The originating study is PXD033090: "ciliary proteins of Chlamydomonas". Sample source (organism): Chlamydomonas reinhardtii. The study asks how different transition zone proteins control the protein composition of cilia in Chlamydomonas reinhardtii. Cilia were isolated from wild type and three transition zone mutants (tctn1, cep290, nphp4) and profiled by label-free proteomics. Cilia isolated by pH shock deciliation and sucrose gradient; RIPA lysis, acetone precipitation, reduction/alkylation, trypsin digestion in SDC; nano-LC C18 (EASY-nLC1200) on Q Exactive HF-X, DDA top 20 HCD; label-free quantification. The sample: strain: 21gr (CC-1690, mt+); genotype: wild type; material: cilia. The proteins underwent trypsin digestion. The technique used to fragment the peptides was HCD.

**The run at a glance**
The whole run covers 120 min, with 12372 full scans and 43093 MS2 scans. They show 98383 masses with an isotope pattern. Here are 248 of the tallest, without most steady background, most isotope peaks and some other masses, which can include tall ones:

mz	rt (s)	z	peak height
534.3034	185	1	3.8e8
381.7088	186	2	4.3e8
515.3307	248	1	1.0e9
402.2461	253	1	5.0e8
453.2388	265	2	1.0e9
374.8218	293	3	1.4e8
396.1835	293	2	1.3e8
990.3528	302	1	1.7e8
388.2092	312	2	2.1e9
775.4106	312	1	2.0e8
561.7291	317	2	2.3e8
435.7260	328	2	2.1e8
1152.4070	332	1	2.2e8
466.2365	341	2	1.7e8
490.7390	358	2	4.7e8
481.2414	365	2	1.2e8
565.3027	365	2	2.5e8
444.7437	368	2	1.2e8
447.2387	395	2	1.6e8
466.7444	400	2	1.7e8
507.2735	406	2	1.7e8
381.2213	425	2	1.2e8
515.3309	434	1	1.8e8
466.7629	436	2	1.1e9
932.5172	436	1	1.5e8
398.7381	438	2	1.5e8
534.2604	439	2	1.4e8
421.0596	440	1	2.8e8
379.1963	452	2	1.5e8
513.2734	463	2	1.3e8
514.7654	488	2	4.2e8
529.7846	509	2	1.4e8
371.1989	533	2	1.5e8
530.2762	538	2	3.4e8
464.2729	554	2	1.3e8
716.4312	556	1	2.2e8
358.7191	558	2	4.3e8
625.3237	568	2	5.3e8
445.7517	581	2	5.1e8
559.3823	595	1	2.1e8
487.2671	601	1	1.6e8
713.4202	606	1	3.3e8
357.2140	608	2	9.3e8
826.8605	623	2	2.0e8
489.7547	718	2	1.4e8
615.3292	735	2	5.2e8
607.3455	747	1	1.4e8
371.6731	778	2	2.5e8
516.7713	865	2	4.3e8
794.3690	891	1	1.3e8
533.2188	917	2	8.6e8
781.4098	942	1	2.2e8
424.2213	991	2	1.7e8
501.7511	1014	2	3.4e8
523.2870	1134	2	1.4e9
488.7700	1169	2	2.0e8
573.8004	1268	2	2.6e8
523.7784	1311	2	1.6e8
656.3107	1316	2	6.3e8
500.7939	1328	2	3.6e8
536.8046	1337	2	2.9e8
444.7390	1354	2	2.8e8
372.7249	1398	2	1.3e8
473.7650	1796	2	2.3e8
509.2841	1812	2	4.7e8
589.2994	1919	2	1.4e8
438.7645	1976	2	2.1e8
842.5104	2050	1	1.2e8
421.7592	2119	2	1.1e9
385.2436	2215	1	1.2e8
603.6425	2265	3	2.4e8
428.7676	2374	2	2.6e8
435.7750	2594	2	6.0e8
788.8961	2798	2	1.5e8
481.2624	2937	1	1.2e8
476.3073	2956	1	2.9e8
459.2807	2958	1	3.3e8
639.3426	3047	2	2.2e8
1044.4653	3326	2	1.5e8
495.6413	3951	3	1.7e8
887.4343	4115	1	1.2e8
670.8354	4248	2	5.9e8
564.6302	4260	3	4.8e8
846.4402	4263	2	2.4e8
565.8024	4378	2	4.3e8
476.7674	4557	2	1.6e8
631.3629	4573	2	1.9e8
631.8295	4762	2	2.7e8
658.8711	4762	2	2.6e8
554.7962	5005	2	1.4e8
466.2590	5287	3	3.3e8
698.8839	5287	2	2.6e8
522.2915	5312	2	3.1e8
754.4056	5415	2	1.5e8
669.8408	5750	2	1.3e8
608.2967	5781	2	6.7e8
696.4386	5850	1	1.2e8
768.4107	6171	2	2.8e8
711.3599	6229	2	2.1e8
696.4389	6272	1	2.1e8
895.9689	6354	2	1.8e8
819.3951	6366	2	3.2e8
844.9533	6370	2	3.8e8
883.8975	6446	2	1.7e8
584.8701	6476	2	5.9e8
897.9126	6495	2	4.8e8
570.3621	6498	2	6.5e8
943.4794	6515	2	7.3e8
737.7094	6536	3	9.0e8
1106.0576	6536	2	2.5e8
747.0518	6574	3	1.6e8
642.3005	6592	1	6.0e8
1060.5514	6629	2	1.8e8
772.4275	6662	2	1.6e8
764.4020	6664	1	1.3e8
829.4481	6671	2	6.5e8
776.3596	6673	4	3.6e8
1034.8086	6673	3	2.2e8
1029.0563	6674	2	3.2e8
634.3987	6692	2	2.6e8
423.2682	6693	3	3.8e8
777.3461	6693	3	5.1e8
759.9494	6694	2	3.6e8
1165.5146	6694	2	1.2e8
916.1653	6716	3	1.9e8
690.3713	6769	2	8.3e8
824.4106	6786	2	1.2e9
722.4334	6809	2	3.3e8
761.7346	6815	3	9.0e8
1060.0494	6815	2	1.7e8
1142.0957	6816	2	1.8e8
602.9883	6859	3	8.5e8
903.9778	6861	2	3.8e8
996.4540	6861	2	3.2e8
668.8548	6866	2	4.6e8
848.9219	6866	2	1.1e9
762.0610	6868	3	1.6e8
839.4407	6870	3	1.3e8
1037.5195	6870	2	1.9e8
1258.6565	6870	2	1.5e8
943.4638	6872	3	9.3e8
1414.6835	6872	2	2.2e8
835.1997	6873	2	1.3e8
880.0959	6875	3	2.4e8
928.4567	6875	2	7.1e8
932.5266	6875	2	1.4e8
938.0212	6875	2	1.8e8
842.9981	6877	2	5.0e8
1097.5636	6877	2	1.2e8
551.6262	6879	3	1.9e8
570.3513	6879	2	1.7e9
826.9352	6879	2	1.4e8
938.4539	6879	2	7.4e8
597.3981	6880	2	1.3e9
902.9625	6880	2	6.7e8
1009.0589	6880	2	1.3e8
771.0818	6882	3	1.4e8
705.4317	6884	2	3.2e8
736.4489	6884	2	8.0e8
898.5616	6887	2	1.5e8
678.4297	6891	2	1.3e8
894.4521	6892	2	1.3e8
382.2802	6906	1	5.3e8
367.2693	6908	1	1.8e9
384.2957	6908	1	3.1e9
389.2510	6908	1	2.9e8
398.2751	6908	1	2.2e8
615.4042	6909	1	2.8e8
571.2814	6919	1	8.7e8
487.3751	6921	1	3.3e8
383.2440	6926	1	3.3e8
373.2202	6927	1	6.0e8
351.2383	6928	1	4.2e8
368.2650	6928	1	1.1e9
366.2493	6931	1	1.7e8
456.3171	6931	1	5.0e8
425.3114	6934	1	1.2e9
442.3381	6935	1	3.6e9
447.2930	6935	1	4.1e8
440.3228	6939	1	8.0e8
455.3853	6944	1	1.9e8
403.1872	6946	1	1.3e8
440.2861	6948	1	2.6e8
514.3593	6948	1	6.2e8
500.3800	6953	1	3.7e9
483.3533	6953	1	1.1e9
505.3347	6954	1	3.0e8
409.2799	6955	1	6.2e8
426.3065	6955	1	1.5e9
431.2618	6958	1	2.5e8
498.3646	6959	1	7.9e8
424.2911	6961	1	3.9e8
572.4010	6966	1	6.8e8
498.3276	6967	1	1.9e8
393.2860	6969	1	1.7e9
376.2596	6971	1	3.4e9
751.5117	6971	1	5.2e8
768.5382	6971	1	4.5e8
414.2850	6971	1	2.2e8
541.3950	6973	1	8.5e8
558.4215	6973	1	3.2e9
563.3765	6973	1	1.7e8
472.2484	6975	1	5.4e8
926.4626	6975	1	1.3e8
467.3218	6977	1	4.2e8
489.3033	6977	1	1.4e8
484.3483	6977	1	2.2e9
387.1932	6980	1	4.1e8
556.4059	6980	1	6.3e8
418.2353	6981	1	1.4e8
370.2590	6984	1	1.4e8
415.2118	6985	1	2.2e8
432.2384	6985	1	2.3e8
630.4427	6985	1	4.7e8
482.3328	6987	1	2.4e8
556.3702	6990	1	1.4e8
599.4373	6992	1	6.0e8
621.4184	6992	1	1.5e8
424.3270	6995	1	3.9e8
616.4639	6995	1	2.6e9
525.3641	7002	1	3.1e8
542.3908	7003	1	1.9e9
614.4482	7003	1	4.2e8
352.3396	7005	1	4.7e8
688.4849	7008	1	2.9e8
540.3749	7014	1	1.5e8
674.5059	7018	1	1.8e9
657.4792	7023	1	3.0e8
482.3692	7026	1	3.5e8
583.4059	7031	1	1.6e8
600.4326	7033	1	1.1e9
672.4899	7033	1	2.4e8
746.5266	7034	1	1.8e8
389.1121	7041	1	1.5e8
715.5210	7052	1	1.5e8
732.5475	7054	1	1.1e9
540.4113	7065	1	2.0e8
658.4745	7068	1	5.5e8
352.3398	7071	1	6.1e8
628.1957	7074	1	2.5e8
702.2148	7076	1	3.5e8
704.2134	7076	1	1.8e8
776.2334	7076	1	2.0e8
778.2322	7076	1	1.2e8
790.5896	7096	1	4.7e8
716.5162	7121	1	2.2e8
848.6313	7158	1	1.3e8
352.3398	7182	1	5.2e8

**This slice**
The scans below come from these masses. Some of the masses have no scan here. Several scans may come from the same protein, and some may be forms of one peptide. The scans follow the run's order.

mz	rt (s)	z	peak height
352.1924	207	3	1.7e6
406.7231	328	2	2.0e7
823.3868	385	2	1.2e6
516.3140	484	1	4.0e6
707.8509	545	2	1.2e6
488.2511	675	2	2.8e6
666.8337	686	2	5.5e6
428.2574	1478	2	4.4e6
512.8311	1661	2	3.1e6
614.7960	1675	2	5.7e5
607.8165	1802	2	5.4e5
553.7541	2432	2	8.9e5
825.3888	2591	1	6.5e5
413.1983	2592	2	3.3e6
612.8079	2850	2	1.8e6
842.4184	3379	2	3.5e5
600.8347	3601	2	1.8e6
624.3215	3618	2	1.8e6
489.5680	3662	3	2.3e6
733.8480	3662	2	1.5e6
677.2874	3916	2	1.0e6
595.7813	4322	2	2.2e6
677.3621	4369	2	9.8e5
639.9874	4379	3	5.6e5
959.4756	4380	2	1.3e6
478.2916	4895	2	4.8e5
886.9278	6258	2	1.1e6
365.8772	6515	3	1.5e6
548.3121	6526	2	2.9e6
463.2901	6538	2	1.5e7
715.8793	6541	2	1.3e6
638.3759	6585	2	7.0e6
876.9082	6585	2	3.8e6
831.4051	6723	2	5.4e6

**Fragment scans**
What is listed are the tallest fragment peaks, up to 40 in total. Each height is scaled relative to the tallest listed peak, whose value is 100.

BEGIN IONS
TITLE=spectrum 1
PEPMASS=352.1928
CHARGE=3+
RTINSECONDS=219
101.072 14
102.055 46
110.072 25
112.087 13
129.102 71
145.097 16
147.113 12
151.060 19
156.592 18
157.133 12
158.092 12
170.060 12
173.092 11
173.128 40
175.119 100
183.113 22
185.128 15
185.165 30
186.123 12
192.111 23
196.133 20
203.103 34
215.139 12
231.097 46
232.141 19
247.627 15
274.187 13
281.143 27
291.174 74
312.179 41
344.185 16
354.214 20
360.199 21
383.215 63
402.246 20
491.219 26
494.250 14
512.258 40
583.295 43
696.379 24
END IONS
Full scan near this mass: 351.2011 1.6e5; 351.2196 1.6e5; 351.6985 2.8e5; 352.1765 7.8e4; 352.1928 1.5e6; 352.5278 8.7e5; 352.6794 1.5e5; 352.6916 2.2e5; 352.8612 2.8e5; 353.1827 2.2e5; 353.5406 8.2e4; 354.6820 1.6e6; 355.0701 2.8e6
Putative peptide: KTELAEAHR (prob. 0.99)
Identified fragments: y1 175.119 | y2 312.179 | y2++ 156.592 | y3 383.215 | y3++ 192.111 | y4 512.258 | y5 583.295 | y6 696.379 | y1-NH3 158.092 | y4-H2O 494.250 | y4-H2O++ 247.627 | internal-TEL 344.185 | immonium E 102.055 | immonium H 110.072 | immonium R-NH3 112.087

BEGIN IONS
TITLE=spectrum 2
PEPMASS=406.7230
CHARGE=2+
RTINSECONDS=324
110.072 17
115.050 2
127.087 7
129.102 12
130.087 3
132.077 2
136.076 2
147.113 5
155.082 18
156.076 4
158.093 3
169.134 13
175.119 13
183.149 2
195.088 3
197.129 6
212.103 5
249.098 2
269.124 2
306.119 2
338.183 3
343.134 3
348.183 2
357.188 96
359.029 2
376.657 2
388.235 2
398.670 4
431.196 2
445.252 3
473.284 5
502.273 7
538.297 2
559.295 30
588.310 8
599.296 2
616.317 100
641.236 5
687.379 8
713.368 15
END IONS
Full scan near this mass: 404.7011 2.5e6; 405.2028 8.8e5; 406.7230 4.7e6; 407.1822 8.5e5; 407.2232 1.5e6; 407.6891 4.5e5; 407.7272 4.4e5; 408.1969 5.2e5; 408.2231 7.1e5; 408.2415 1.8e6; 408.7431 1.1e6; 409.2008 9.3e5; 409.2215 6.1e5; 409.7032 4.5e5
Putative peptide: VPGGGGGGVR (prob. 0.99)
Identified fragments: y1 175.119 | y4 388.235 | y5 445.252 | y6 502.273 | y7 559.295 | y8 616.317 | y9 713.368 | y9++ 357.188 | b2 197.129 | y1-NH3 158.093 | y8-NH3 599.296 | a2 169.134 | internal-GG 115.050 | internal-PG-CO 127.087 | internal-PG 155.082 | internal-PGG 212.103 | internal-PGGG 269.124

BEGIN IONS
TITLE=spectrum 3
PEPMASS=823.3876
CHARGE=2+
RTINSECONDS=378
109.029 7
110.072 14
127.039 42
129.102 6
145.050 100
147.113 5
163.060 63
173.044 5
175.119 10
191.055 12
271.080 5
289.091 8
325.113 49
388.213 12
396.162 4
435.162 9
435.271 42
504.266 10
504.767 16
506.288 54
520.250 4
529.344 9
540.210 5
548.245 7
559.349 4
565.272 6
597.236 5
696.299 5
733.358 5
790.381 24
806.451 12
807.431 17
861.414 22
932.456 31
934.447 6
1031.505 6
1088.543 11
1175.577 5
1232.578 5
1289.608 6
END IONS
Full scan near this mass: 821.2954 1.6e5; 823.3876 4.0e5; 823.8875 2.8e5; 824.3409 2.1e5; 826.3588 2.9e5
Putative peptide: GAGGGGGGSGVAAGGSGGAGTAR (prob. 0.90)
Identified fragments: y1 175.119 | y9 733.358 | y10 790.381 | y11 861.414 | y12 932.456 | y14 1088.543 | y15 1175.577 | y16 1232.578 | y17 1289.608 | b7-H2O 396.162 | b9-H2O 540.210 | b10-H2O 597.236 | b11-H2O 696.299

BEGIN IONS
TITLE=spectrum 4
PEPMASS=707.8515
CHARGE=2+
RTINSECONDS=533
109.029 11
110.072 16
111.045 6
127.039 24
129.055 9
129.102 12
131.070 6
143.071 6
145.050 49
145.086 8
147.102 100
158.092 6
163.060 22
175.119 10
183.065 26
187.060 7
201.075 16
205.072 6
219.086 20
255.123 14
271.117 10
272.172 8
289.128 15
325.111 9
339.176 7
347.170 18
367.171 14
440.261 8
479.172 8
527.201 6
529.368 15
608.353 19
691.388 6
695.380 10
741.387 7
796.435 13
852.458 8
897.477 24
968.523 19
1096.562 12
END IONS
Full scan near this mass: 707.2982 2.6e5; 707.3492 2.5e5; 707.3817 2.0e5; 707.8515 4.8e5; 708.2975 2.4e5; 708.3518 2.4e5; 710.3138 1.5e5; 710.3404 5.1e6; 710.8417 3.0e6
Putative peptide: GSSSGAATTSPAPAPR (prob. 0.99)
Identified fragments: y1 175.119 | y2 272.172 | y4 440.261 | y6 608.353 | y7 695.380 | y8 796.435 | y9 897.477 | y10 968.523 | y12 1096.562 | y1-NH3 158.092

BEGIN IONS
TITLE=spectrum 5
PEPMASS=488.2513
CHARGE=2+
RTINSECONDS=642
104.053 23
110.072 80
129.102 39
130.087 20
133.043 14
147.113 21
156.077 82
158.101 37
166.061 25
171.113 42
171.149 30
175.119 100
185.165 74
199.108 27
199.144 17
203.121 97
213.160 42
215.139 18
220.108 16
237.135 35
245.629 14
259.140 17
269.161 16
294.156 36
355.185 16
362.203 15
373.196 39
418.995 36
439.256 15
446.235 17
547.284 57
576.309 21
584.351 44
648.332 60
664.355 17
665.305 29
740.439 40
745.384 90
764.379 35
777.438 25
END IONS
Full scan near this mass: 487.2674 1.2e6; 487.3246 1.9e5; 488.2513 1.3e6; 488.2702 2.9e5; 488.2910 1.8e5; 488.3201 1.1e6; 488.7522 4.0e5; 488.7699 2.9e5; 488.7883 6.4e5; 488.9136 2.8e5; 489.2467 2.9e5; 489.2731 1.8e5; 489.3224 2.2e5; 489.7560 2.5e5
Putative peptide: MVPTTAAER (prob. 0.95)
Identified fragments: y1 175.119 | y4 446.235 | y5 547.284 | y6 648.332 | y7 745.384 | y7++ 373.196 | a2 203.121 | immonium M 104.053

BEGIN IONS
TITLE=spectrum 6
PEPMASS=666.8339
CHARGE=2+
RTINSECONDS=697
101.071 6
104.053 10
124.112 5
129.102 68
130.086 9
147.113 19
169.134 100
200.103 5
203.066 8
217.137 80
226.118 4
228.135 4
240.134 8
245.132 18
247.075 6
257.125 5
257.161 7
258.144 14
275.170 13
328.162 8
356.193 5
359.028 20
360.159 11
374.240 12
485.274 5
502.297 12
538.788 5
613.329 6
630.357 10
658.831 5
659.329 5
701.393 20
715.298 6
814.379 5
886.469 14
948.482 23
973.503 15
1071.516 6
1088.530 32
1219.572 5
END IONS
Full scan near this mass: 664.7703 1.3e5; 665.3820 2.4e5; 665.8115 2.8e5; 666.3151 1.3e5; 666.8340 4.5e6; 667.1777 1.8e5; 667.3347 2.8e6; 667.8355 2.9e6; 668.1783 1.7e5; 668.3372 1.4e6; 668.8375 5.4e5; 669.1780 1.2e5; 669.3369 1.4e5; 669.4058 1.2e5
Putative peptide: LMDSGQAQQVQK (prob. 0.99)
Identified fragments: y1 147.113 | y2 275.170 | y3 374.240 | y4 502.297 | y5 630.357 | y6 701.393 | y8 886.469 | y9 973.503 | y10 1088.530 | y11 1219.572 | b2 245.132 | b3 360.159 | y1-H2O 129.102 | y1-NH3 130.086 | y2-H2O 257.161 | y2-NH3 258.144 | y4-NH3 485.274 | y5-NH3 613.329 | a2 217.137 | internal-QA 200.103 | internal-DS 203.066 | internal-QV 228.135 | internal-MD 247.075 | internal-QQ 257.125 | internal-QAQ 328.162 | internal-QQV 356.193 | immonium Q 101.071 | immonium M 104.053

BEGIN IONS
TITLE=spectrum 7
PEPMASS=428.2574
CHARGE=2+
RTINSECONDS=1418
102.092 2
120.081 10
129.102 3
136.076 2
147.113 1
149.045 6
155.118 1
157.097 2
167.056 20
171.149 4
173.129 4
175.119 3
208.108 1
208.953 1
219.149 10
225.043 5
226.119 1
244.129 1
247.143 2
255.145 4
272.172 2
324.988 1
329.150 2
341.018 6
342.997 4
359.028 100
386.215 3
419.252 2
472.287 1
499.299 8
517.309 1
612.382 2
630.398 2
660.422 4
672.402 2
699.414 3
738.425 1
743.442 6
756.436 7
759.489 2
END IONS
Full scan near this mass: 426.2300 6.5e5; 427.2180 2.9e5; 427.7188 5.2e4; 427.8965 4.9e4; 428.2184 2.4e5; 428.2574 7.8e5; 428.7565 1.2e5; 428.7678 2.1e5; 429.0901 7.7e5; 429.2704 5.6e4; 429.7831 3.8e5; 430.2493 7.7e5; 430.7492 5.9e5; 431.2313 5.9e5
Putative peptide: VGSILNPR (prob. 0.99)
Identified fragments: y1 175.119 | y2 272.172 | y3 386.215 | y4 499.299 | y5 612.382 | y6 699.414 | y7 756.436 | b2 157.097 | b3 244.129 | y2-NH3 255.145 | y7-H2O 738.425 | b3-H2O 226.119 | a2 129.102 | precursor-H2O++ 419.252

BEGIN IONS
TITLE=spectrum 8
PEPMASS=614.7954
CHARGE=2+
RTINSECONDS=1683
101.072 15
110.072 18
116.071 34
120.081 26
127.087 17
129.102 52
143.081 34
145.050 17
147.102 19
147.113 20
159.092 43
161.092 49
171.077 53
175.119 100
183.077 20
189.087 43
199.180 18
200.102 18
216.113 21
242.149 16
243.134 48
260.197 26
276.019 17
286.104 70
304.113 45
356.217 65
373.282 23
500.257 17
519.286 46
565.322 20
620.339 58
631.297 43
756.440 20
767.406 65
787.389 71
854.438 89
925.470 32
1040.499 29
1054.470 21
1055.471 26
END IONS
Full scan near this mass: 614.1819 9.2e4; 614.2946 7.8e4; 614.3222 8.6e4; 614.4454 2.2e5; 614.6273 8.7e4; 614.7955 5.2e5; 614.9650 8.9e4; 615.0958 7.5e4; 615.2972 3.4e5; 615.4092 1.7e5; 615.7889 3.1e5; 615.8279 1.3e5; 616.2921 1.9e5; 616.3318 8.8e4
Putative peptide: STDASFTGSSLR (prob. 0.99)
Identified fragments: y1 175.119 | y5 519.286 | y6 620.339 | y7 767.406 | y8 854.438 | y9 925.470 | y10 1040.499 | b2 189.087 | b3 304.113 | b11 1054.470 | b2-H2O 171.077 | b3-H2O 286.104 | a2 161.092 | immonium F 120.081 | b11 isotope 1055.471

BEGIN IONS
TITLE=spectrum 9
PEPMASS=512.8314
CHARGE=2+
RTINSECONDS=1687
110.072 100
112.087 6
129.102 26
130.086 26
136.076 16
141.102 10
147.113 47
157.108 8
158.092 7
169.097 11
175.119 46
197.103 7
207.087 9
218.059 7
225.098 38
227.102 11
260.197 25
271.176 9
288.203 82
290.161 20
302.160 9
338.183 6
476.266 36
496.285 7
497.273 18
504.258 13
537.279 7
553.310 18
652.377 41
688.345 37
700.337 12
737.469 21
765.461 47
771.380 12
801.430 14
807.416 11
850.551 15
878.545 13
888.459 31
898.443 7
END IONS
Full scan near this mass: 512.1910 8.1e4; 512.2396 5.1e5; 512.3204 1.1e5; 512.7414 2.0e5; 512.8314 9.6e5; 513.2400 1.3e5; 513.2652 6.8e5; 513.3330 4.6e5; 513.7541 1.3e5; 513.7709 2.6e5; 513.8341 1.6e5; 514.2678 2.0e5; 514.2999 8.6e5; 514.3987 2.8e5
Putative peptide: RPVAEVIIK (prob. 0.98)
Identified fragments: y1 147.113 | y2 260.197 | b5 553.310 | b6 652.377 | b7 765.461 | b8 878.545 | y1-H2O 129.102 | y1-NH3 130.086 | a7 737.469 | a8 850.551 | immonium R-NH3 112.087
Apparently also in the isolation window: HSLPDGIMR, charge 2, m/z 513.27; its peaks: y1 175.119 | b2 225.098 | b3 338.183 | y4 476.266 | y6 688.345 | y7 801.430 | y8 888.459

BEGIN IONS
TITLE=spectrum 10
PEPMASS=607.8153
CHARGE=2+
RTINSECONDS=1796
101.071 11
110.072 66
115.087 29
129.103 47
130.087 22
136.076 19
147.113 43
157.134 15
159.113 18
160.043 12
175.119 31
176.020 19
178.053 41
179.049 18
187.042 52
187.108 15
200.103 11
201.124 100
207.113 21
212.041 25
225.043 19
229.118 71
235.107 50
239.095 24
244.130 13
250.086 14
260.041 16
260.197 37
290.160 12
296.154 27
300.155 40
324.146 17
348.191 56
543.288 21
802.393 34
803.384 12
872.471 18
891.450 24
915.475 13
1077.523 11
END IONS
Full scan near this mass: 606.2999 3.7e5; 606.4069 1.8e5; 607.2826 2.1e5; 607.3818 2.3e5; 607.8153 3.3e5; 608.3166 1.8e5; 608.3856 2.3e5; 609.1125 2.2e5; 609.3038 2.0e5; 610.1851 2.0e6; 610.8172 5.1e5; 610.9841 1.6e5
Putative peptide: DLAIC[Carbamidomethyl]VHGTTK (prob. 0.99)
Identified fragments: y1 147.113 | y5 543.288 | y7 802.393 | y8 915.475 | b2 229.118 | b3 300.155 | y1-H2O 129.103 | y1-NH3 130.087 | a2 201.124 | immonium H 110.072

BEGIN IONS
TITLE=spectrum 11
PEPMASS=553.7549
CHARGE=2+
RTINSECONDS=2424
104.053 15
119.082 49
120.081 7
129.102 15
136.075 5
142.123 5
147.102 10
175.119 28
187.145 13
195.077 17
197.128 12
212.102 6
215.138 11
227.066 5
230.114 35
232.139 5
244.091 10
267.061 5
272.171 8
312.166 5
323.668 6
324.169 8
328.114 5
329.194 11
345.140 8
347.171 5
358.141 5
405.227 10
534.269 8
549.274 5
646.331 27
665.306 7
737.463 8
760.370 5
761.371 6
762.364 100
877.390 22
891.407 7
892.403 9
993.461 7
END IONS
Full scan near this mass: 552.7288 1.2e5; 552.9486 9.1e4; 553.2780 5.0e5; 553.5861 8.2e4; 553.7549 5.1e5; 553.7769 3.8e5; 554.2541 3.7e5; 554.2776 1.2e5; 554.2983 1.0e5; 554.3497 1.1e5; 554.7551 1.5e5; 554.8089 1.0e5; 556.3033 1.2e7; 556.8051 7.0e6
Putative peptide: TQDPMEVMR (prob. 0.99)
Identified fragments: y1 175.119 | y3 405.227 | y4 534.269 | y5 665.306 | y6 762.364 | y7 877.390 | b2 230.114 | b3 345.140 | b2-H2O 212.102 | b3-NH3 328.114 | internal-QD 244.091 | internal-PME 358.141 | immonium M 104.053

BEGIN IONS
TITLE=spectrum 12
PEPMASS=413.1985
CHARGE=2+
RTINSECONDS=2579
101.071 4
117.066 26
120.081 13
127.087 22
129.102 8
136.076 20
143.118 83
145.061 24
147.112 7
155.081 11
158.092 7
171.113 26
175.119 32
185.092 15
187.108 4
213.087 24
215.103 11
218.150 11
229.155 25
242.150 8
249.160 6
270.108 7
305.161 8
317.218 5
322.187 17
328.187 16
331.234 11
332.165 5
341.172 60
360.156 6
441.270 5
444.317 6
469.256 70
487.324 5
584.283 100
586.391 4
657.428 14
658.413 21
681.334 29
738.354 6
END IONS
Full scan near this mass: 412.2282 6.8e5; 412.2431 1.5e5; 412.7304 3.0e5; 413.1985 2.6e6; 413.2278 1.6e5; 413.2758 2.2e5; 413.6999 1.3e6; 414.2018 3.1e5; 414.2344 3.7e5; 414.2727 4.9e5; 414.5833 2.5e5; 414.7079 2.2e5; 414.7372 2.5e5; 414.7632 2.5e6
Putative peptide: SGPDFFR (prob. 0.99)
Identified fragments: y1 175.119 | y2 322.187 | y3 469.256 | y4 584.283 | y5 681.334 | y5++ 341.172 | y6 738.354 | b2 145.061 | y1-NH3 158.092 | y2-NH3 305.161 | y5-H2O++ 332.165 | a2 117.066 | internal-GP-CO 127.087 | internal-GP 155.081 | internal-PD-CO 185.092 | internal-PD 213.087 | internal-GPD 270.108 | internal-PDF 360.156 | immonium F 120.081

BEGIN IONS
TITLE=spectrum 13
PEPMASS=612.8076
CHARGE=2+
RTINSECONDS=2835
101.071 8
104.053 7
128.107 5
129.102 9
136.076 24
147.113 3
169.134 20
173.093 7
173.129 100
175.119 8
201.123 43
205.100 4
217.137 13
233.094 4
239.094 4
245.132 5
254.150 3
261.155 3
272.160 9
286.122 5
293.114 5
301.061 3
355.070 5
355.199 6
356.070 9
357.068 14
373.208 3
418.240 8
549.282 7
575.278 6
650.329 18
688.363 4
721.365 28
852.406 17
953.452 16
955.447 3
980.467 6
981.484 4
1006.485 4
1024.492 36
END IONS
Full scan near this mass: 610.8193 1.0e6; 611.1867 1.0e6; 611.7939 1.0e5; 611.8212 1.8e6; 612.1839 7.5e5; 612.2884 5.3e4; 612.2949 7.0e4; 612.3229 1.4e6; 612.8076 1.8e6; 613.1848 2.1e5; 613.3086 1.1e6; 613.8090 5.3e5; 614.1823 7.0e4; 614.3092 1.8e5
Putative peptide: TVATMATMATAR (prob. 0.99)
Identified fragments: y1 175.119 | y4 418.240 | y5 549.282 | y6 650.329 | y7 721.365 | y8 852.406 | y9 953.452 | y10 1024.492 | b2 201.123 | b3 272.160 | b4 373.208 | y10-H2O 1006.485 | b3-H2O 254.150 | b4-H2O 355.199 | a2 173.129 | internal-AT 173.093 | internal-TM-CO 205.100 | internal-TM 233.094 | immonium M 104.053

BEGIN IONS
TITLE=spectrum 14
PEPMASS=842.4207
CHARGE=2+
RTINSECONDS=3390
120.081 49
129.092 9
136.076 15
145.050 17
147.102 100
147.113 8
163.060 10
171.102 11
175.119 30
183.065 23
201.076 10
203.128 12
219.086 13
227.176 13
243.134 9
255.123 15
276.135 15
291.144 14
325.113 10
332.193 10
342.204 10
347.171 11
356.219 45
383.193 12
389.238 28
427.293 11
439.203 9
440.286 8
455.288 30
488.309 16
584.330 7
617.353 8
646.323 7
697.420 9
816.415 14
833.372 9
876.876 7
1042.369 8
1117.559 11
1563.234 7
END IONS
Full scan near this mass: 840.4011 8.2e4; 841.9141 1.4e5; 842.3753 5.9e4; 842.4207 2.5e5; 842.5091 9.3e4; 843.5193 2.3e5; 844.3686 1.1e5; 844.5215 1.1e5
Putative peptide: GAFYQNSVAVEGGANAK at M+1 (prob. 0.40); GAFYQN[Deamidated]SVAVEGGANAK (prob. 0.25); something unlisted (prob. 0.35)
Deamidation and a 13C precursor both add about 1 Da.
Identified fragments (best match): y1 147.113 | y3 332.193 | y7 646.323 | y9 816.415 | b3 276.135 | b4 439.203 | immonium F 120.081 | immonium Y 136.076

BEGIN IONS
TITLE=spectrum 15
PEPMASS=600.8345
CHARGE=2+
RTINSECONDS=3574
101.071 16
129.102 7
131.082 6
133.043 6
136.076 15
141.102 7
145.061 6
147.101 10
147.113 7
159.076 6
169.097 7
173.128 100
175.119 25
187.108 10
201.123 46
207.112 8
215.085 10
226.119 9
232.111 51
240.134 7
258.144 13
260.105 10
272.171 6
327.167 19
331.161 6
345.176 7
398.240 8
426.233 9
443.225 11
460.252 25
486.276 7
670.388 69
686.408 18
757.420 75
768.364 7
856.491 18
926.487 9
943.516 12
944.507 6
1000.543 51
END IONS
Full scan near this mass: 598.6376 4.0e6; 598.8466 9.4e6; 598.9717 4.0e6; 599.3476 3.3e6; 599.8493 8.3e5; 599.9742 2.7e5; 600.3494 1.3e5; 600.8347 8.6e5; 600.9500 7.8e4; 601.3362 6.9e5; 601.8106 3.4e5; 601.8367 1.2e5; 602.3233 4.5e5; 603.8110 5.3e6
Putative peptide: SLGSVSPLPSTR (prob. 0.99)
Identified fragments: y1 175.119 | y4 460.252 | y6 670.388 | y7 757.420 | y8 856.491 | y9 943.516 | y10 1000.543 | b2 201.123 | b3 258.144 | b4 345.176 | y4-NH3 443.225 | y9-NH3 926.487 | b3-H2O 240.134 | b4-H2O 327.167 | b5-H2O 426.233 | a2 173.128 | internal-GS 145.061 | internal-SV-H2O 169.097 | internal-SV 187.108 | internal-GSVS 331.161

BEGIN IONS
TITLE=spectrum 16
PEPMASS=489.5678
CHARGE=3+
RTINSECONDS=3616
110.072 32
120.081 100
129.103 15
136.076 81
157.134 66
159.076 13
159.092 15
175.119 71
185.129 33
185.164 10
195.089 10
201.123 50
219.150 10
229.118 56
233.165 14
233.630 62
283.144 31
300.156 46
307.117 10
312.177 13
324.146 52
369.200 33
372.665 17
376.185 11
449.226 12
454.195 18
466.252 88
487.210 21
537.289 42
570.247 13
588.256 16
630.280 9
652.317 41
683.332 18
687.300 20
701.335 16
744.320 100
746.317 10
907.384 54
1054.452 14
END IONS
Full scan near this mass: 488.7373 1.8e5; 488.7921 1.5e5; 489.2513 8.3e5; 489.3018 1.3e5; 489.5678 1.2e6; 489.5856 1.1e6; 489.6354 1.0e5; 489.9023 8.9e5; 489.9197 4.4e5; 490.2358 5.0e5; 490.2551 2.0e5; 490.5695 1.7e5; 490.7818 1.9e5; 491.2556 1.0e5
Putative peptide: LADLFYGGGTC[Carbamidomethyl]HR (prob. 0.99)
Identified fragments: y1 175.119 | y2 312.177 | y5 630.280 | y6 687.300 | y7 744.320 | y7++ 372.665 | y8 907.384 | y8++ 454.195 | y9 1054.452 | b2 185.129 | b3 300.156 | a2 157.134 | internal-GT 159.076 | internal-DL-CO 201.123 | internal-DL 229.118 | internal-DLF 376.185 | immonium H 110.072 | immonium F 120.081 | immonium Y 136.076
Apparently also in the isolation window: WHYTIIDAPGHR, charge 3, m/z 489.25; its peaks: b2 324.146 | y3 369.200 | y4 466.252 | b3 487.210 | y5 537.289 | b4 588.256 | y6 652.317

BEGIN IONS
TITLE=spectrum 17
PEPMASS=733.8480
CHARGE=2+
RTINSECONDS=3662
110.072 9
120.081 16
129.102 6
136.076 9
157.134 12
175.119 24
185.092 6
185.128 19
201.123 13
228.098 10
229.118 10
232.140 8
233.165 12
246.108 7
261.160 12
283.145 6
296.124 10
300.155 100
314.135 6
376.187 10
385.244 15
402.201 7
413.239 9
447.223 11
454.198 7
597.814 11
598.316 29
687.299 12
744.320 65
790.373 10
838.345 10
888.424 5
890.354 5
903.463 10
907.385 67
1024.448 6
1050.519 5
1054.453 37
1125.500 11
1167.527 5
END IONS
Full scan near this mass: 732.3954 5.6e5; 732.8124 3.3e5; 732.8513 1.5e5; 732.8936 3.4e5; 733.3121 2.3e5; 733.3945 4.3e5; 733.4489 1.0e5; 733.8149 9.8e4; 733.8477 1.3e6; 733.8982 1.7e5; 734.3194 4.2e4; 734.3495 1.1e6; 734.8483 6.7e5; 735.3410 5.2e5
Same neutral mass as scan 16, in a different charge state. The peaks in common include scan 16's b2, b3, y1, y6, y7, y8, y8++ and y9.
Putative peptide: LADLFYGGGTC[Carbamidomethyl]HR (prob. 0.99)
Identified fragments: y1 175.119 | y6 687.299 | y7 744.320 | y8 907.385 | y8++ 454.198 | y9 1054.453 | y10 1167.527 | b2 185.128 | b3 300.155 | b4 413.239 | y8-NH3 890.354 | a2 157.134 | a4 385.244 | internal-DL-CO 201.123 | internal-DL 229.118 | internal-LF-CO 233.165 | internal-LF 261.160 | internal-DLF 376.187 | internal-ADLF 447.223 | immonium H 110.072 | immonium F 120.081 | immonium Y 136.076

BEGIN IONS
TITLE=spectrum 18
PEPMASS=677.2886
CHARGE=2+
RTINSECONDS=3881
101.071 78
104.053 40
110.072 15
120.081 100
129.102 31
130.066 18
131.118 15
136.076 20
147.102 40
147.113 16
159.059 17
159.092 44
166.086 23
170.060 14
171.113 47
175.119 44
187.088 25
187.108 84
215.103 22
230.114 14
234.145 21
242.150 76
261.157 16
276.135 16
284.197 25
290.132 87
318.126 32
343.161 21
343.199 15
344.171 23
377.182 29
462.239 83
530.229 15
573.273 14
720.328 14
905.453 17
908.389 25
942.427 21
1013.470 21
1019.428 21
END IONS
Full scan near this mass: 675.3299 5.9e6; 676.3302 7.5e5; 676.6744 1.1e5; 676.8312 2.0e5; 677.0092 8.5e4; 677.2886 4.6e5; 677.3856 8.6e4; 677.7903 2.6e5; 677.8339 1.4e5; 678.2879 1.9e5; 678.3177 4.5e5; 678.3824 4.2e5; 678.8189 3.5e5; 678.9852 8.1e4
Putative peptide: MWQGMEEPMSK (prob. 0.99)
Identified fragments: y1 147.113 | y2 234.145 | y4 462.239 | y6 720.328 | y8 908.389 | b2 318.126 | y1-H2O 129.102 | y5-H2O 573.273 | y9-NH3 1019.428 | a2 290.132 | immonium Q 101.071 | immonium M 104.053 | immonium W 159.092

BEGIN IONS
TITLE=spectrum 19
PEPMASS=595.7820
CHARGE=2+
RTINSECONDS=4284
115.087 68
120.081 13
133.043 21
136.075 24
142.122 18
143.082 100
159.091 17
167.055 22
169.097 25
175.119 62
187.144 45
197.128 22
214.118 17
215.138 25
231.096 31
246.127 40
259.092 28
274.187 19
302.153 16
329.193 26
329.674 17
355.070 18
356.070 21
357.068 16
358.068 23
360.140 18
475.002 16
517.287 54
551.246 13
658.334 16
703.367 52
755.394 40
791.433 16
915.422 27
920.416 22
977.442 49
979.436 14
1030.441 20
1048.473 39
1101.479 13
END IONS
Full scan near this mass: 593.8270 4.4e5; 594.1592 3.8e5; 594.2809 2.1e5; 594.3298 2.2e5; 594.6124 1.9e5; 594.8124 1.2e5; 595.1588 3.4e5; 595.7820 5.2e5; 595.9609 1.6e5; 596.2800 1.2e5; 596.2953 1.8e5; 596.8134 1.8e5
Putative peptide: AAAGGC[Carbamidomethyl]WGWVR (prob. 0.99)
Identified fragments: y1 175.119 | y2 274.187 | y4 517.287 | y5 703.367 | y7 920.416 | y8 977.442 | y9 1048.473 | b2 143.082 | b3 214.118 | a2 115.087 | immonium C(cam) 133.043 | immonium W 159.091

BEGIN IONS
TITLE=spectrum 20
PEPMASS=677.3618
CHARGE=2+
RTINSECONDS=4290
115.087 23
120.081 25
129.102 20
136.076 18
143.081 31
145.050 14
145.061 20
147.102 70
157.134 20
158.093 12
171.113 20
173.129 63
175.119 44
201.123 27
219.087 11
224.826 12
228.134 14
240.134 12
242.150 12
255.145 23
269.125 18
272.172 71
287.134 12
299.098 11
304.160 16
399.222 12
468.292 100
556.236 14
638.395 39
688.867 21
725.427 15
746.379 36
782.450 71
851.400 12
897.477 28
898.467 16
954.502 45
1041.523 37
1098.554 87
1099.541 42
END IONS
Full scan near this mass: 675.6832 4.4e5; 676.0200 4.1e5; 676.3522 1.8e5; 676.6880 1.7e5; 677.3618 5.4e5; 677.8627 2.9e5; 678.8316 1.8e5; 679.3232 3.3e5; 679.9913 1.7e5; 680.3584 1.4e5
Putative peptide: AALGSGDGSGLPVPR (prob. 0.99)
Identified fragments: y1 175.119 | y2 272.172 | y4 468.292 | y6 638.395 | y7 725.427 | y8 782.450 | y9 897.477 | y10 954.502 | y11 1041.523 | y12 1098.554 | b2 143.081 | y1-NH3 158.093 | y2-NH3 255.145 | a2 115.087 | internal-GS 145.061 | internal-LG 171.113 | internal-ALG 242.150

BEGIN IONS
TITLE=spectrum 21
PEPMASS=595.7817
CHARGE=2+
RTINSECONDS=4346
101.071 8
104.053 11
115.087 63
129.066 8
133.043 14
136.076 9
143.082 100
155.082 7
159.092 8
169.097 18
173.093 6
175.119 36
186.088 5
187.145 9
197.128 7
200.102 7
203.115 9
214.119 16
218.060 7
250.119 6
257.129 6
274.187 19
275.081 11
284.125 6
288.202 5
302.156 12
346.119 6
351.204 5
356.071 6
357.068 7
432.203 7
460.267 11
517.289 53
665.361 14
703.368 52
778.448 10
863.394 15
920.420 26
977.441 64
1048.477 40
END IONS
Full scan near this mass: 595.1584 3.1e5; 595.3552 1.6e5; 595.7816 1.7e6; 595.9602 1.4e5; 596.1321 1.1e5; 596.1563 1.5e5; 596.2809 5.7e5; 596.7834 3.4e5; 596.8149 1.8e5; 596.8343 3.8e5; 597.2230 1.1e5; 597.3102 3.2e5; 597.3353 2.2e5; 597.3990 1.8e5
Same precursor as scan 19. Recurring here: scan 19's b3, y1, y2, y4, y5, y7, y8 and y9.
Putative peptide: AAAGGC[Carbamidomethyl]WGWVR (prob. 0.99)
Identified fragments: y1 175.119 | y2 274.187 | y3 460.267 | y4 517.289 | y5 703.368 | y6 863.394 | y6++ 432.203 | y7 920.420 | y8 977.441 | y9 1048.477 | b2 143.082 | b3 214.119 | a2 115.087 | internal-AG-CO 101.071 | internal-AG 129.066 | internal-AGG 186.088 | internal-AAG 200.102 | internal-GC[Carbamidomethyl] 218.060 | internal-GGC[Carbamidomethyl] 275.081 | internal-AGGC[Carbamidomethyl] 346.119 | immonium C(cam) 133.043 | immonium W 159.092

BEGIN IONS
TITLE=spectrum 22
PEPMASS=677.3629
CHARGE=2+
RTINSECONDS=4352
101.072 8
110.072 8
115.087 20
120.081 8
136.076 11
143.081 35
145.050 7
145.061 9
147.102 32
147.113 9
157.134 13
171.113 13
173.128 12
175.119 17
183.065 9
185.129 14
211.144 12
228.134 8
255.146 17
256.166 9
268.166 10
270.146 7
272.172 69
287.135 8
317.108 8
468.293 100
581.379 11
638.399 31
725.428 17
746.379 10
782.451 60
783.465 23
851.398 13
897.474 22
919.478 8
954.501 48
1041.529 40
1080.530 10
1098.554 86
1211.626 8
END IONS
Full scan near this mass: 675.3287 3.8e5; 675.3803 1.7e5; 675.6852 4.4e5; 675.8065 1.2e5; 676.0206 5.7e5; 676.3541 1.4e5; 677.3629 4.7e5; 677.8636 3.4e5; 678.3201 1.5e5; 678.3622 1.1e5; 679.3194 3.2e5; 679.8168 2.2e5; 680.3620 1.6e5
The same precursor as scan 20. Shared peaks include scan 20's y4, y6, y7, y8, y9, y10, y11 and y12.
Putative peptide: AALGSGDGSGLPVPR (prob. 0.99)
Identified fragments: y1 175.119 | y2 272.172 | y4 468.293 | y5 581.379 | y6 638.399 | y7 725.428 | y8 782.451 | y9 897.474 | y10 954.501 | y11 1041.529 | y12 1098.554 | b2 143.081 | b3 256.166 | y2-NH3 255.146 | a2 115.087 | internal-GS 145.061 | internal-AL-CO 157.134 | internal-LG 171.113 | internal-AL 185.129 | internal-LP 211.144 | internal-GLP 268.166 | internal-GSGD 317.108

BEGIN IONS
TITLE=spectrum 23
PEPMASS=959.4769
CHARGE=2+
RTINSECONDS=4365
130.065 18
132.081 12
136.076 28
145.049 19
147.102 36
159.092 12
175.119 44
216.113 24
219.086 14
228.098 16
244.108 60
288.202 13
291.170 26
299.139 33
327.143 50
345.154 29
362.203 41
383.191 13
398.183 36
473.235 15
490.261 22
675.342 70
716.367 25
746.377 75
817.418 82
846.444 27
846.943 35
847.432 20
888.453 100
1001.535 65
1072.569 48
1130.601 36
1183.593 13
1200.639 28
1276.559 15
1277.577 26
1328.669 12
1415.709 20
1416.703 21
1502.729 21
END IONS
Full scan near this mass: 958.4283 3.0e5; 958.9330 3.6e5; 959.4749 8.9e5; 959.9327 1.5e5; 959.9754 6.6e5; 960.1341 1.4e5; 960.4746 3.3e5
Putative peptide: GWTASSQQALAAAGQQAGSK (prob. 0.99)
Identified fragments: y3 291.170 | y4 362.203 | y5 490.261 | y7 675.342 | y8 746.377 | y9 817.418 | y10 888.453 | y11 1001.535 | y12 1072.569 | y13 1200.639 | y15 1415.709 | b2 244.108 | b3 345.154 | y5-NH3 473.235 | y13-NH3 1183.593 | b3-H2O 327.143 | b4-H2O 398.183 | a2 216.113 | immonium W 159.092 | y15 isotope 1416.703

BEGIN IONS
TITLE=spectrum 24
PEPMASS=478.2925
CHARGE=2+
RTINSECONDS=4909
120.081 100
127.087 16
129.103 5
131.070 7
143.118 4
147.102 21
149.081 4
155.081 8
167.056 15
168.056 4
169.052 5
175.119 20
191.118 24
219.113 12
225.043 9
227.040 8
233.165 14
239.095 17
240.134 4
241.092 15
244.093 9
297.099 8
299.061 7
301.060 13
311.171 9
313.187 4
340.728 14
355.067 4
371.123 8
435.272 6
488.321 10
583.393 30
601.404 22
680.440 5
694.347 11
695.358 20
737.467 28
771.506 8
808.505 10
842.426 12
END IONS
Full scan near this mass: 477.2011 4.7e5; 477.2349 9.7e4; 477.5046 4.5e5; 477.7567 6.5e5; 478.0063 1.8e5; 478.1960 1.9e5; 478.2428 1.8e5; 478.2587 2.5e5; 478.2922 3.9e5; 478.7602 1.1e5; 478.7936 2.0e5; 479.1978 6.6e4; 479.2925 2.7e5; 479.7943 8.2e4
Putative peptide: FAGPPLVVR (prob. 0.99)
Identified fragments: y1 175.119 | y5 583.393 | y6 680.440 | y6++ 340.728 | y7 737.467 | y8 808.505 | b2 219.113 | a2 191.118 | internal-GP-CO 127.087 | internal-GP 155.081 | immonium F 120.081

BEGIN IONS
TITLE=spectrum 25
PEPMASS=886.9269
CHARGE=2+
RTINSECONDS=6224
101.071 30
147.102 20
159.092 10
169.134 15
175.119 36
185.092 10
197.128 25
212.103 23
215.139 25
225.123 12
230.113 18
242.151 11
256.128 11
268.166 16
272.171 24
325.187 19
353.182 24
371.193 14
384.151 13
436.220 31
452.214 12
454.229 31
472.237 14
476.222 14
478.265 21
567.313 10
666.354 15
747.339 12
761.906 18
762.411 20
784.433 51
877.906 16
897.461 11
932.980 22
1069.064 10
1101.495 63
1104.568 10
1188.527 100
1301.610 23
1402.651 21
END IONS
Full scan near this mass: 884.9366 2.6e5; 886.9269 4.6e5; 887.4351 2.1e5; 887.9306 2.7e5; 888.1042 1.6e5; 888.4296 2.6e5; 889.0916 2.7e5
Putative peptide: ELQTISPQEAAEWDR (prob. 0.99)
Identified fragments: y1 175.119 | y3 476.222 | y6 747.339 | y9 1101.495 | y10 1188.527 | y11 1301.610 | y12 1402.651 | b3 371.193 | b4 472.237 | b8 897.461 | b2-H2O 225.123 | b3-H2O 353.182 | b4-H2O 454.229 | b5-H2O 567.313 | a2 215.139 | precursor-H2O++ 877.906 | internal-SP 185.092 | internal-QT-H2O 212.103 | internal-QT 230.113 | internal-LQ 242.151 | immonium Q 101.071 | immonium W 159.092

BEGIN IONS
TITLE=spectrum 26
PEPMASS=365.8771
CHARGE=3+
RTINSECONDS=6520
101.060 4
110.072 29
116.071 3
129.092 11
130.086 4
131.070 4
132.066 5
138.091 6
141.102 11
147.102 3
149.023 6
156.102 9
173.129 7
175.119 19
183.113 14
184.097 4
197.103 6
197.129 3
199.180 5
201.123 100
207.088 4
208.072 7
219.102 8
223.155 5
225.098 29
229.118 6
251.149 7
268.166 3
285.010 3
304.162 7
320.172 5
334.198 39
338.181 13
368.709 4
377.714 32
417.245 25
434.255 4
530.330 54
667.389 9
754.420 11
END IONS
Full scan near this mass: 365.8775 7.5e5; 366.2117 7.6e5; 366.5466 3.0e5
Putative peptide: DLISHLLER (prob. 0.99)
Identified fragments: y1 175.119 | y2 304.162 | y3 417.245 | y4 530.330 | y5 667.389 | y5++ 334.198 | y6 754.420 | y6++ 377.714 | y7++ 434.255 | b2 229.118 | y6-H2O++ 368.709 | a2 201.123 | internal-SH-CO 197.103 | internal-SH-H2O 207.088 | internal-HL-CO 223.155 | internal-SH 225.098 | internal-HL 251.149 | internal-ISH-H2O 320.172 | internal-ISH 338.181 | immonium H 110.072

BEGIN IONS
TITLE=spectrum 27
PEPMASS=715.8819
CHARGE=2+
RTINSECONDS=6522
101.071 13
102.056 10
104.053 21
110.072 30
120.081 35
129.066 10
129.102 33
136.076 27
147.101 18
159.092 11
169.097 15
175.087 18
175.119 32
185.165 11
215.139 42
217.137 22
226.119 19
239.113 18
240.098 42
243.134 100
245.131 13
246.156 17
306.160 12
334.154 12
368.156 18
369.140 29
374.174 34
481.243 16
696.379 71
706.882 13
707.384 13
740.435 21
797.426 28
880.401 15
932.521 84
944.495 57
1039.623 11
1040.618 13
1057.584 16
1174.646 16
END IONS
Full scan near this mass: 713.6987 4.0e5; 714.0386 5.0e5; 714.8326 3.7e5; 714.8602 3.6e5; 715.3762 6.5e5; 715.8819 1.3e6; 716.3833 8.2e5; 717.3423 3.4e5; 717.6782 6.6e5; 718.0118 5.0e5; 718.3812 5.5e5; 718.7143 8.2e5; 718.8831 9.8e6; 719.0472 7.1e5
Putative peptide: LEMIFTPAAGGAPR (prob. 0.90)
Identified fragments: y1 175.119 | y8 696.379 | y9 797.426 | y10 944.495 | y11 1057.584 | b2 243.134 | b3 374.174 | a2 215.139 | internal-AG-CO 101.071 | internal-AG 129.066 | internal-PA 169.097 | internal-MI-CO 217.137 | internal-GAP 226.119 | internal-MI 245.131 | immonium E 102.056 | immonium M 104.053 | immonium F 120.081

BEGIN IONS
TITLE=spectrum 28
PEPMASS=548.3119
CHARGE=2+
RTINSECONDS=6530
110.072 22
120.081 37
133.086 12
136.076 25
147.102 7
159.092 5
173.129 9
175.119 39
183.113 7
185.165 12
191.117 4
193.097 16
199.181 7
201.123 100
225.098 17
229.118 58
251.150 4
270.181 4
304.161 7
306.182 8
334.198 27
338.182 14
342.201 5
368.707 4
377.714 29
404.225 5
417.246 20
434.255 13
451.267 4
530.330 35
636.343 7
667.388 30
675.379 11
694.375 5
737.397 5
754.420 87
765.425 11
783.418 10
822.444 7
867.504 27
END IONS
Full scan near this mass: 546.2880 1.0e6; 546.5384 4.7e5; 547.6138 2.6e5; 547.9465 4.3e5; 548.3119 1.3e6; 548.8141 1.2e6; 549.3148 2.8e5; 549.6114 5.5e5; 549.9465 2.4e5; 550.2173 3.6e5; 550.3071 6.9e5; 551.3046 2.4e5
The same neutral mass as scan 26, at another charge and at about the same time. Shared peaks include scan 26's y2, y3, y4, y5, y5++, y6, y6++ and y7++.
Putative peptide: DLISHLLER (prob. 0.99)
Identified fragments: y1 175.119 | y2 304.161 | y3 417.246 | y4 530.330 | y5 667.388 | y5++ 334.198 | y6 754.420 | y6++ 377.714 | y7 867.504 | y7++ 434.255 | b2 229.118 | b3 342.201 | y6-NH3 737.397 | y6-H2O++ 368.707 | a2 201.123 | internal-SH 225.098 | internal-HL 251.150 | internal-ISH 338.182 | internal-LISH 451.267 | immonium H 110.072

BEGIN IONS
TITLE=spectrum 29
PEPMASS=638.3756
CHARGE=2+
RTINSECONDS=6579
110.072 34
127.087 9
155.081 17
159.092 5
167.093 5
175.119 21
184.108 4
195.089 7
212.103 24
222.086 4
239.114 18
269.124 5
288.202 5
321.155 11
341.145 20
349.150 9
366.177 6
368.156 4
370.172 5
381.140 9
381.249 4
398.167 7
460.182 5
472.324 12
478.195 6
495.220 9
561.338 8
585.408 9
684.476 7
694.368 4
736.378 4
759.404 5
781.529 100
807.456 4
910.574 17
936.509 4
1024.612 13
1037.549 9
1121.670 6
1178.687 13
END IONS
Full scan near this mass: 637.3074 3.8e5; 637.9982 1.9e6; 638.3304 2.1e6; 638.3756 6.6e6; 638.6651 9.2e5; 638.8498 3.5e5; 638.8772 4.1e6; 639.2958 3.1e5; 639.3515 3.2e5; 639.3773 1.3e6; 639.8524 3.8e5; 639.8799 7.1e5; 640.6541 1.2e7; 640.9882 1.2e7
Putative peptide: PGPNEPVIAILR (prob. 0.99)
Identified fragments: y1 175.119 | y2 288.202 | y4 472.324 | y5 585.408 | y6 684.476 | y7 781.529 | y8 910.574 | y9 1024.612 | y10 1121.670 | y10++ 561.338 | y11 1178.687 | b2 155.081 | b4 366.177 | b5 495.220 | b4-NH3 349.150 | b5-NH3 478.195 | a2 127.087 | internal-PN-CO 184.108 | internal-PN 212.103 | internal-GPN 269.124 | internal-PNE 341.145 | internal-PVIA 381.249 | internal-GPNE 398.167

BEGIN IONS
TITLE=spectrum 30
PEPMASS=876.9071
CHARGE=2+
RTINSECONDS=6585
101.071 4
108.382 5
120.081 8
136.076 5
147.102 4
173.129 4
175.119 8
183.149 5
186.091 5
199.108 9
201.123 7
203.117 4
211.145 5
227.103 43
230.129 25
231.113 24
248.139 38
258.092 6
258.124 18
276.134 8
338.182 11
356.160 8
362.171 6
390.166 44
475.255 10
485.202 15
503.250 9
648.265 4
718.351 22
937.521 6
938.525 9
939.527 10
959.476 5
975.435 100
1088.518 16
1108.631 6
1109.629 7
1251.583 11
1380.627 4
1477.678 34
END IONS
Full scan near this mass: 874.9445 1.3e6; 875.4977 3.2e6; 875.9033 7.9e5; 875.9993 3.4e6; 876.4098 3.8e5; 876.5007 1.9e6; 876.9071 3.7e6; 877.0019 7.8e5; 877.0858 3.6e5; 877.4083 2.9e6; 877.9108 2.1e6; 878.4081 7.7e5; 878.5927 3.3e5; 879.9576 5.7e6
Putative peptide: QFPEYLPC[Carbamidomethyl]PGPEYR (prob. 0.99)
Identified fragments: y1 175.119 | y2 338.182 | y6 718.351 | y8 975.435 | y9 1088.518 | y10 1251.583 | y11 1380.627 | y12 1477.678 | b2 276.134 | b2-H2O 258.124 | b3-NH3 356.160 | b4-NH3 485.202 | b5-NH3 648.265 | a1 101.071 | a2 248.139 | internal-LP-CO 183.149 | internal-PE-CO 199.108 | internal-LP 211.145 | internal-PE 227.103 | internal-PC[Carbamidomethyl] 258.092 | internal-PEY 390.166 | internal-PEYL 503.250 | immonium F 120.081 | immonium Y 136.076

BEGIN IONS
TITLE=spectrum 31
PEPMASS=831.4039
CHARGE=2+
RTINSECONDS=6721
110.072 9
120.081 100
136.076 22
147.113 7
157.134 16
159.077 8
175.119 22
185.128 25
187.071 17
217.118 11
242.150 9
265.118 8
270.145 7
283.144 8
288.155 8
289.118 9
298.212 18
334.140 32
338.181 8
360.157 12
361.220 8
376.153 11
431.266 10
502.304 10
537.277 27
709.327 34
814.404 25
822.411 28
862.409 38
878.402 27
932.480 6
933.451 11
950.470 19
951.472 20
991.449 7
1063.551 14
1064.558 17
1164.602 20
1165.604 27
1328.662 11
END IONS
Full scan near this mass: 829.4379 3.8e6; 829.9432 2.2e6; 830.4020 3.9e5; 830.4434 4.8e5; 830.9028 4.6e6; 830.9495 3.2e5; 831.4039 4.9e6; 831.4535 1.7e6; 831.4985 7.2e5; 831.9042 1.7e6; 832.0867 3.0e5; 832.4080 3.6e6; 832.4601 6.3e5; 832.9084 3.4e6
Putative peptide: DAFYTLQLGDQAYR at M+1 (prob. 0.99)
Identified fragments: y1 175.119 | y2 338.181 | y4 537.277 | y6 709.327 | y7 822.411 | y8 950.470 | y9 1063.551 | y10 1164.602 | b2 187.071 | b3 334.140 | y8-NH3 933.451 | a2 159.077 | internal-LQ 242.150 | internal-YT 265.118 | immonium F 120.081 | immonium Y 136.076 | y8 isotope 951.472 | y9 isotope 1064.558 | y10 isotope 1165.604

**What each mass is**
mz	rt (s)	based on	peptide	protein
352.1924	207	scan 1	KTELAEAHR	cGMP-dependent protein kinase (A8JDQ7)
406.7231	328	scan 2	VPGGGGGGVR	TmcB/TmcC TPR repeats domain-containing protein (A0A2K3E4X2)
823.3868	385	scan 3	GAGGGGGGSGVAAGGSGGAGTAR	Uncharacterized protein (A0A2K3E3S5)
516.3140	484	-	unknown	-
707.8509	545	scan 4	GSSSGAATTSPAPAPR	Uncharacterized protein (A0A2K3E3S5)
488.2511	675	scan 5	MVPTTAAER	Uncharacterized protein (A0A2K3E3S5)
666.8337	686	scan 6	LMDSGQAQQVQK	TmcB/TmcC TPR repeats domain-containing protein (A0A2K3E4X2)
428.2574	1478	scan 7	VGSILNPR	TmcB/TmcC TPR repeats domain-containing protein (A0A2K3E4X2)
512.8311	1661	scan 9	RPVAEVIIK	cGMP-dependent protein kinase (A8JDQ7)
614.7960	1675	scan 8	STDASFTGSSLR	Uncharacterized protein (A0A2K3E3S5)
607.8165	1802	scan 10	DLAIC[Carbamidomethyl]VHGTTK	Isocitrate dehydrogenase [NADP] (A0A2K3DTT8)
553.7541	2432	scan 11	TQDPMEVMR	cGMP-dependent protein kinase (A8JDQ7)
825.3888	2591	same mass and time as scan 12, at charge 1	SGPDFFR	TmcB/TmcC TPR repeats domain-containing protein (A0A2K3E4X2)
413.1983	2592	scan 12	SGPDFFR	TmcB/TmcC TPR repeats domain-containing protein (A0A2K3E4X2)
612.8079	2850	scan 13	TVATMATMATAR	TmcB/TmcC TPR repeats domain-containing protein (A0A2K3E4X2)
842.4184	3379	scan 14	GAFYQNSVAVEGGANAK at M+1 (only a guess)	TmcB/TmcC TPR repeats domain-containing protein (A0A2K3E4X2), if the peptide is right
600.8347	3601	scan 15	SLGSVSPLPSTR	TmcB/TmcC TPR repeats domain-containing protein (A0A2K3E4X2)
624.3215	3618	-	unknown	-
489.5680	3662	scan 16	LADLFYGGGTC[Carbamidomethyl]HR	TmcB/TmcC TPR repeats domain-containing protein (A0A2K3E4X2)
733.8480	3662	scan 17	LADLFYGGGTC[Carbamidomethyl]HR	TmcB/TmcC TPR repeats domain-containing protein (A0A2K3E4X2)
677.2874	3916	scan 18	MWQGMEEPMSK	cGMP-dependent protein kinase (A8JDQ7)
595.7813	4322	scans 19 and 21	AAAGGC[Carbamidomethyl]WGWVR	TmcB/TmcC TPR repeats domain-containing protein (A0A2K3E4X2)
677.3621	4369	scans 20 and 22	AALGSGDGSGLPVPR	TmcB/TmcC TPR repeats domain-containing protein (A0A2K3E4X2)
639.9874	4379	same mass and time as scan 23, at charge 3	GWTASSQQALAAAGQQAGSK	TmcB/TmcC TPR repeats domain-containing protein (A0A2K3E4X2)
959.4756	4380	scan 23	GWTASSQQALAAAGQQAGSK	TmcB/TmcC TPR repeats domain-containing protein (A0A2K3E4X2)
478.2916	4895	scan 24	FAGPPLVVR	EF-hand domain-containing protein (A0A2K3D5B9)
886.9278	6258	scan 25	ELQTISPQEAAEWDR	cGMP-dependent protein kinase (A8JDQ7)
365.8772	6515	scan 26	DLISHLLER	cGMP-dependent protein kinase (A8JDQ7)
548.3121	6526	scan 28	DLISHLLER	cGMP-dependent protein kinase (A8JDQ7)
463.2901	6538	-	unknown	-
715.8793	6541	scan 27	LEMIFTPAAGGAPR	Isocitrate dehydrogenase [NADP] (A0A2K3DTT8)
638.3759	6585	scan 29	PGPNEPVIAILR	TmcB/TmcC TPR repeats domain-containing protein (A0A2K3E4X2)
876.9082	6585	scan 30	QFPEYLPC[Carbamidomethyl]PGPEYR	TmcB/TmcC TPR repeats domain-containing protein (A0A2K3E4X2)
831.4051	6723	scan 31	DAFYTLQLGDQAYR at M+1	TmcB/TmcC TPR repeats domain-containing protein (A0A2K3E4X2)

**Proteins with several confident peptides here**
- Scans 1, 9, 11, 18, 25, 26 and 28: 6 peptides of cGMP-dependent protein kinase (CHLRE_12g493250v5, A8JDQ7). These scans cover residues 327-335, 490-500, 601-609, 630-638, 688-696 and 701-715 of its 720 residues.
- Scans 2, 6, 7, 12, 13, 15, 16, 17, 19, 20, 21, 22, 23, 29, 30 and 31: 13 peptides of TmcB/TmcC TPR repeats domain-containing protein (CHLRE_01g003950v5, A0A2K3E4X2). These scans cover residues 1295-1306, 1485-1499, 1629-1640, 1692-1703, 1879-1885, 2049-2058, 2094-2104, 2112-2151, 2241-2254 and 2277-2303 of its 2513 residues. Scan 14 may belong here too.
- Scans 3, 4, 5 and 8: 4 peptides of Uncharacterized protein (CHLRE_02g147750v5, A0A2K3E3S5). These scans cover residues 116-127, 304-319, 869-891 and 893-901 of its 1130 residues.
- Scans 10 and 27: 2 peptides of Isocitrate dehydrogenase [NADP] (CHLRE_04g214500v5, A0A2K3DTT8). These scans cover residues 183-196 and 405-415 of its 443 residues.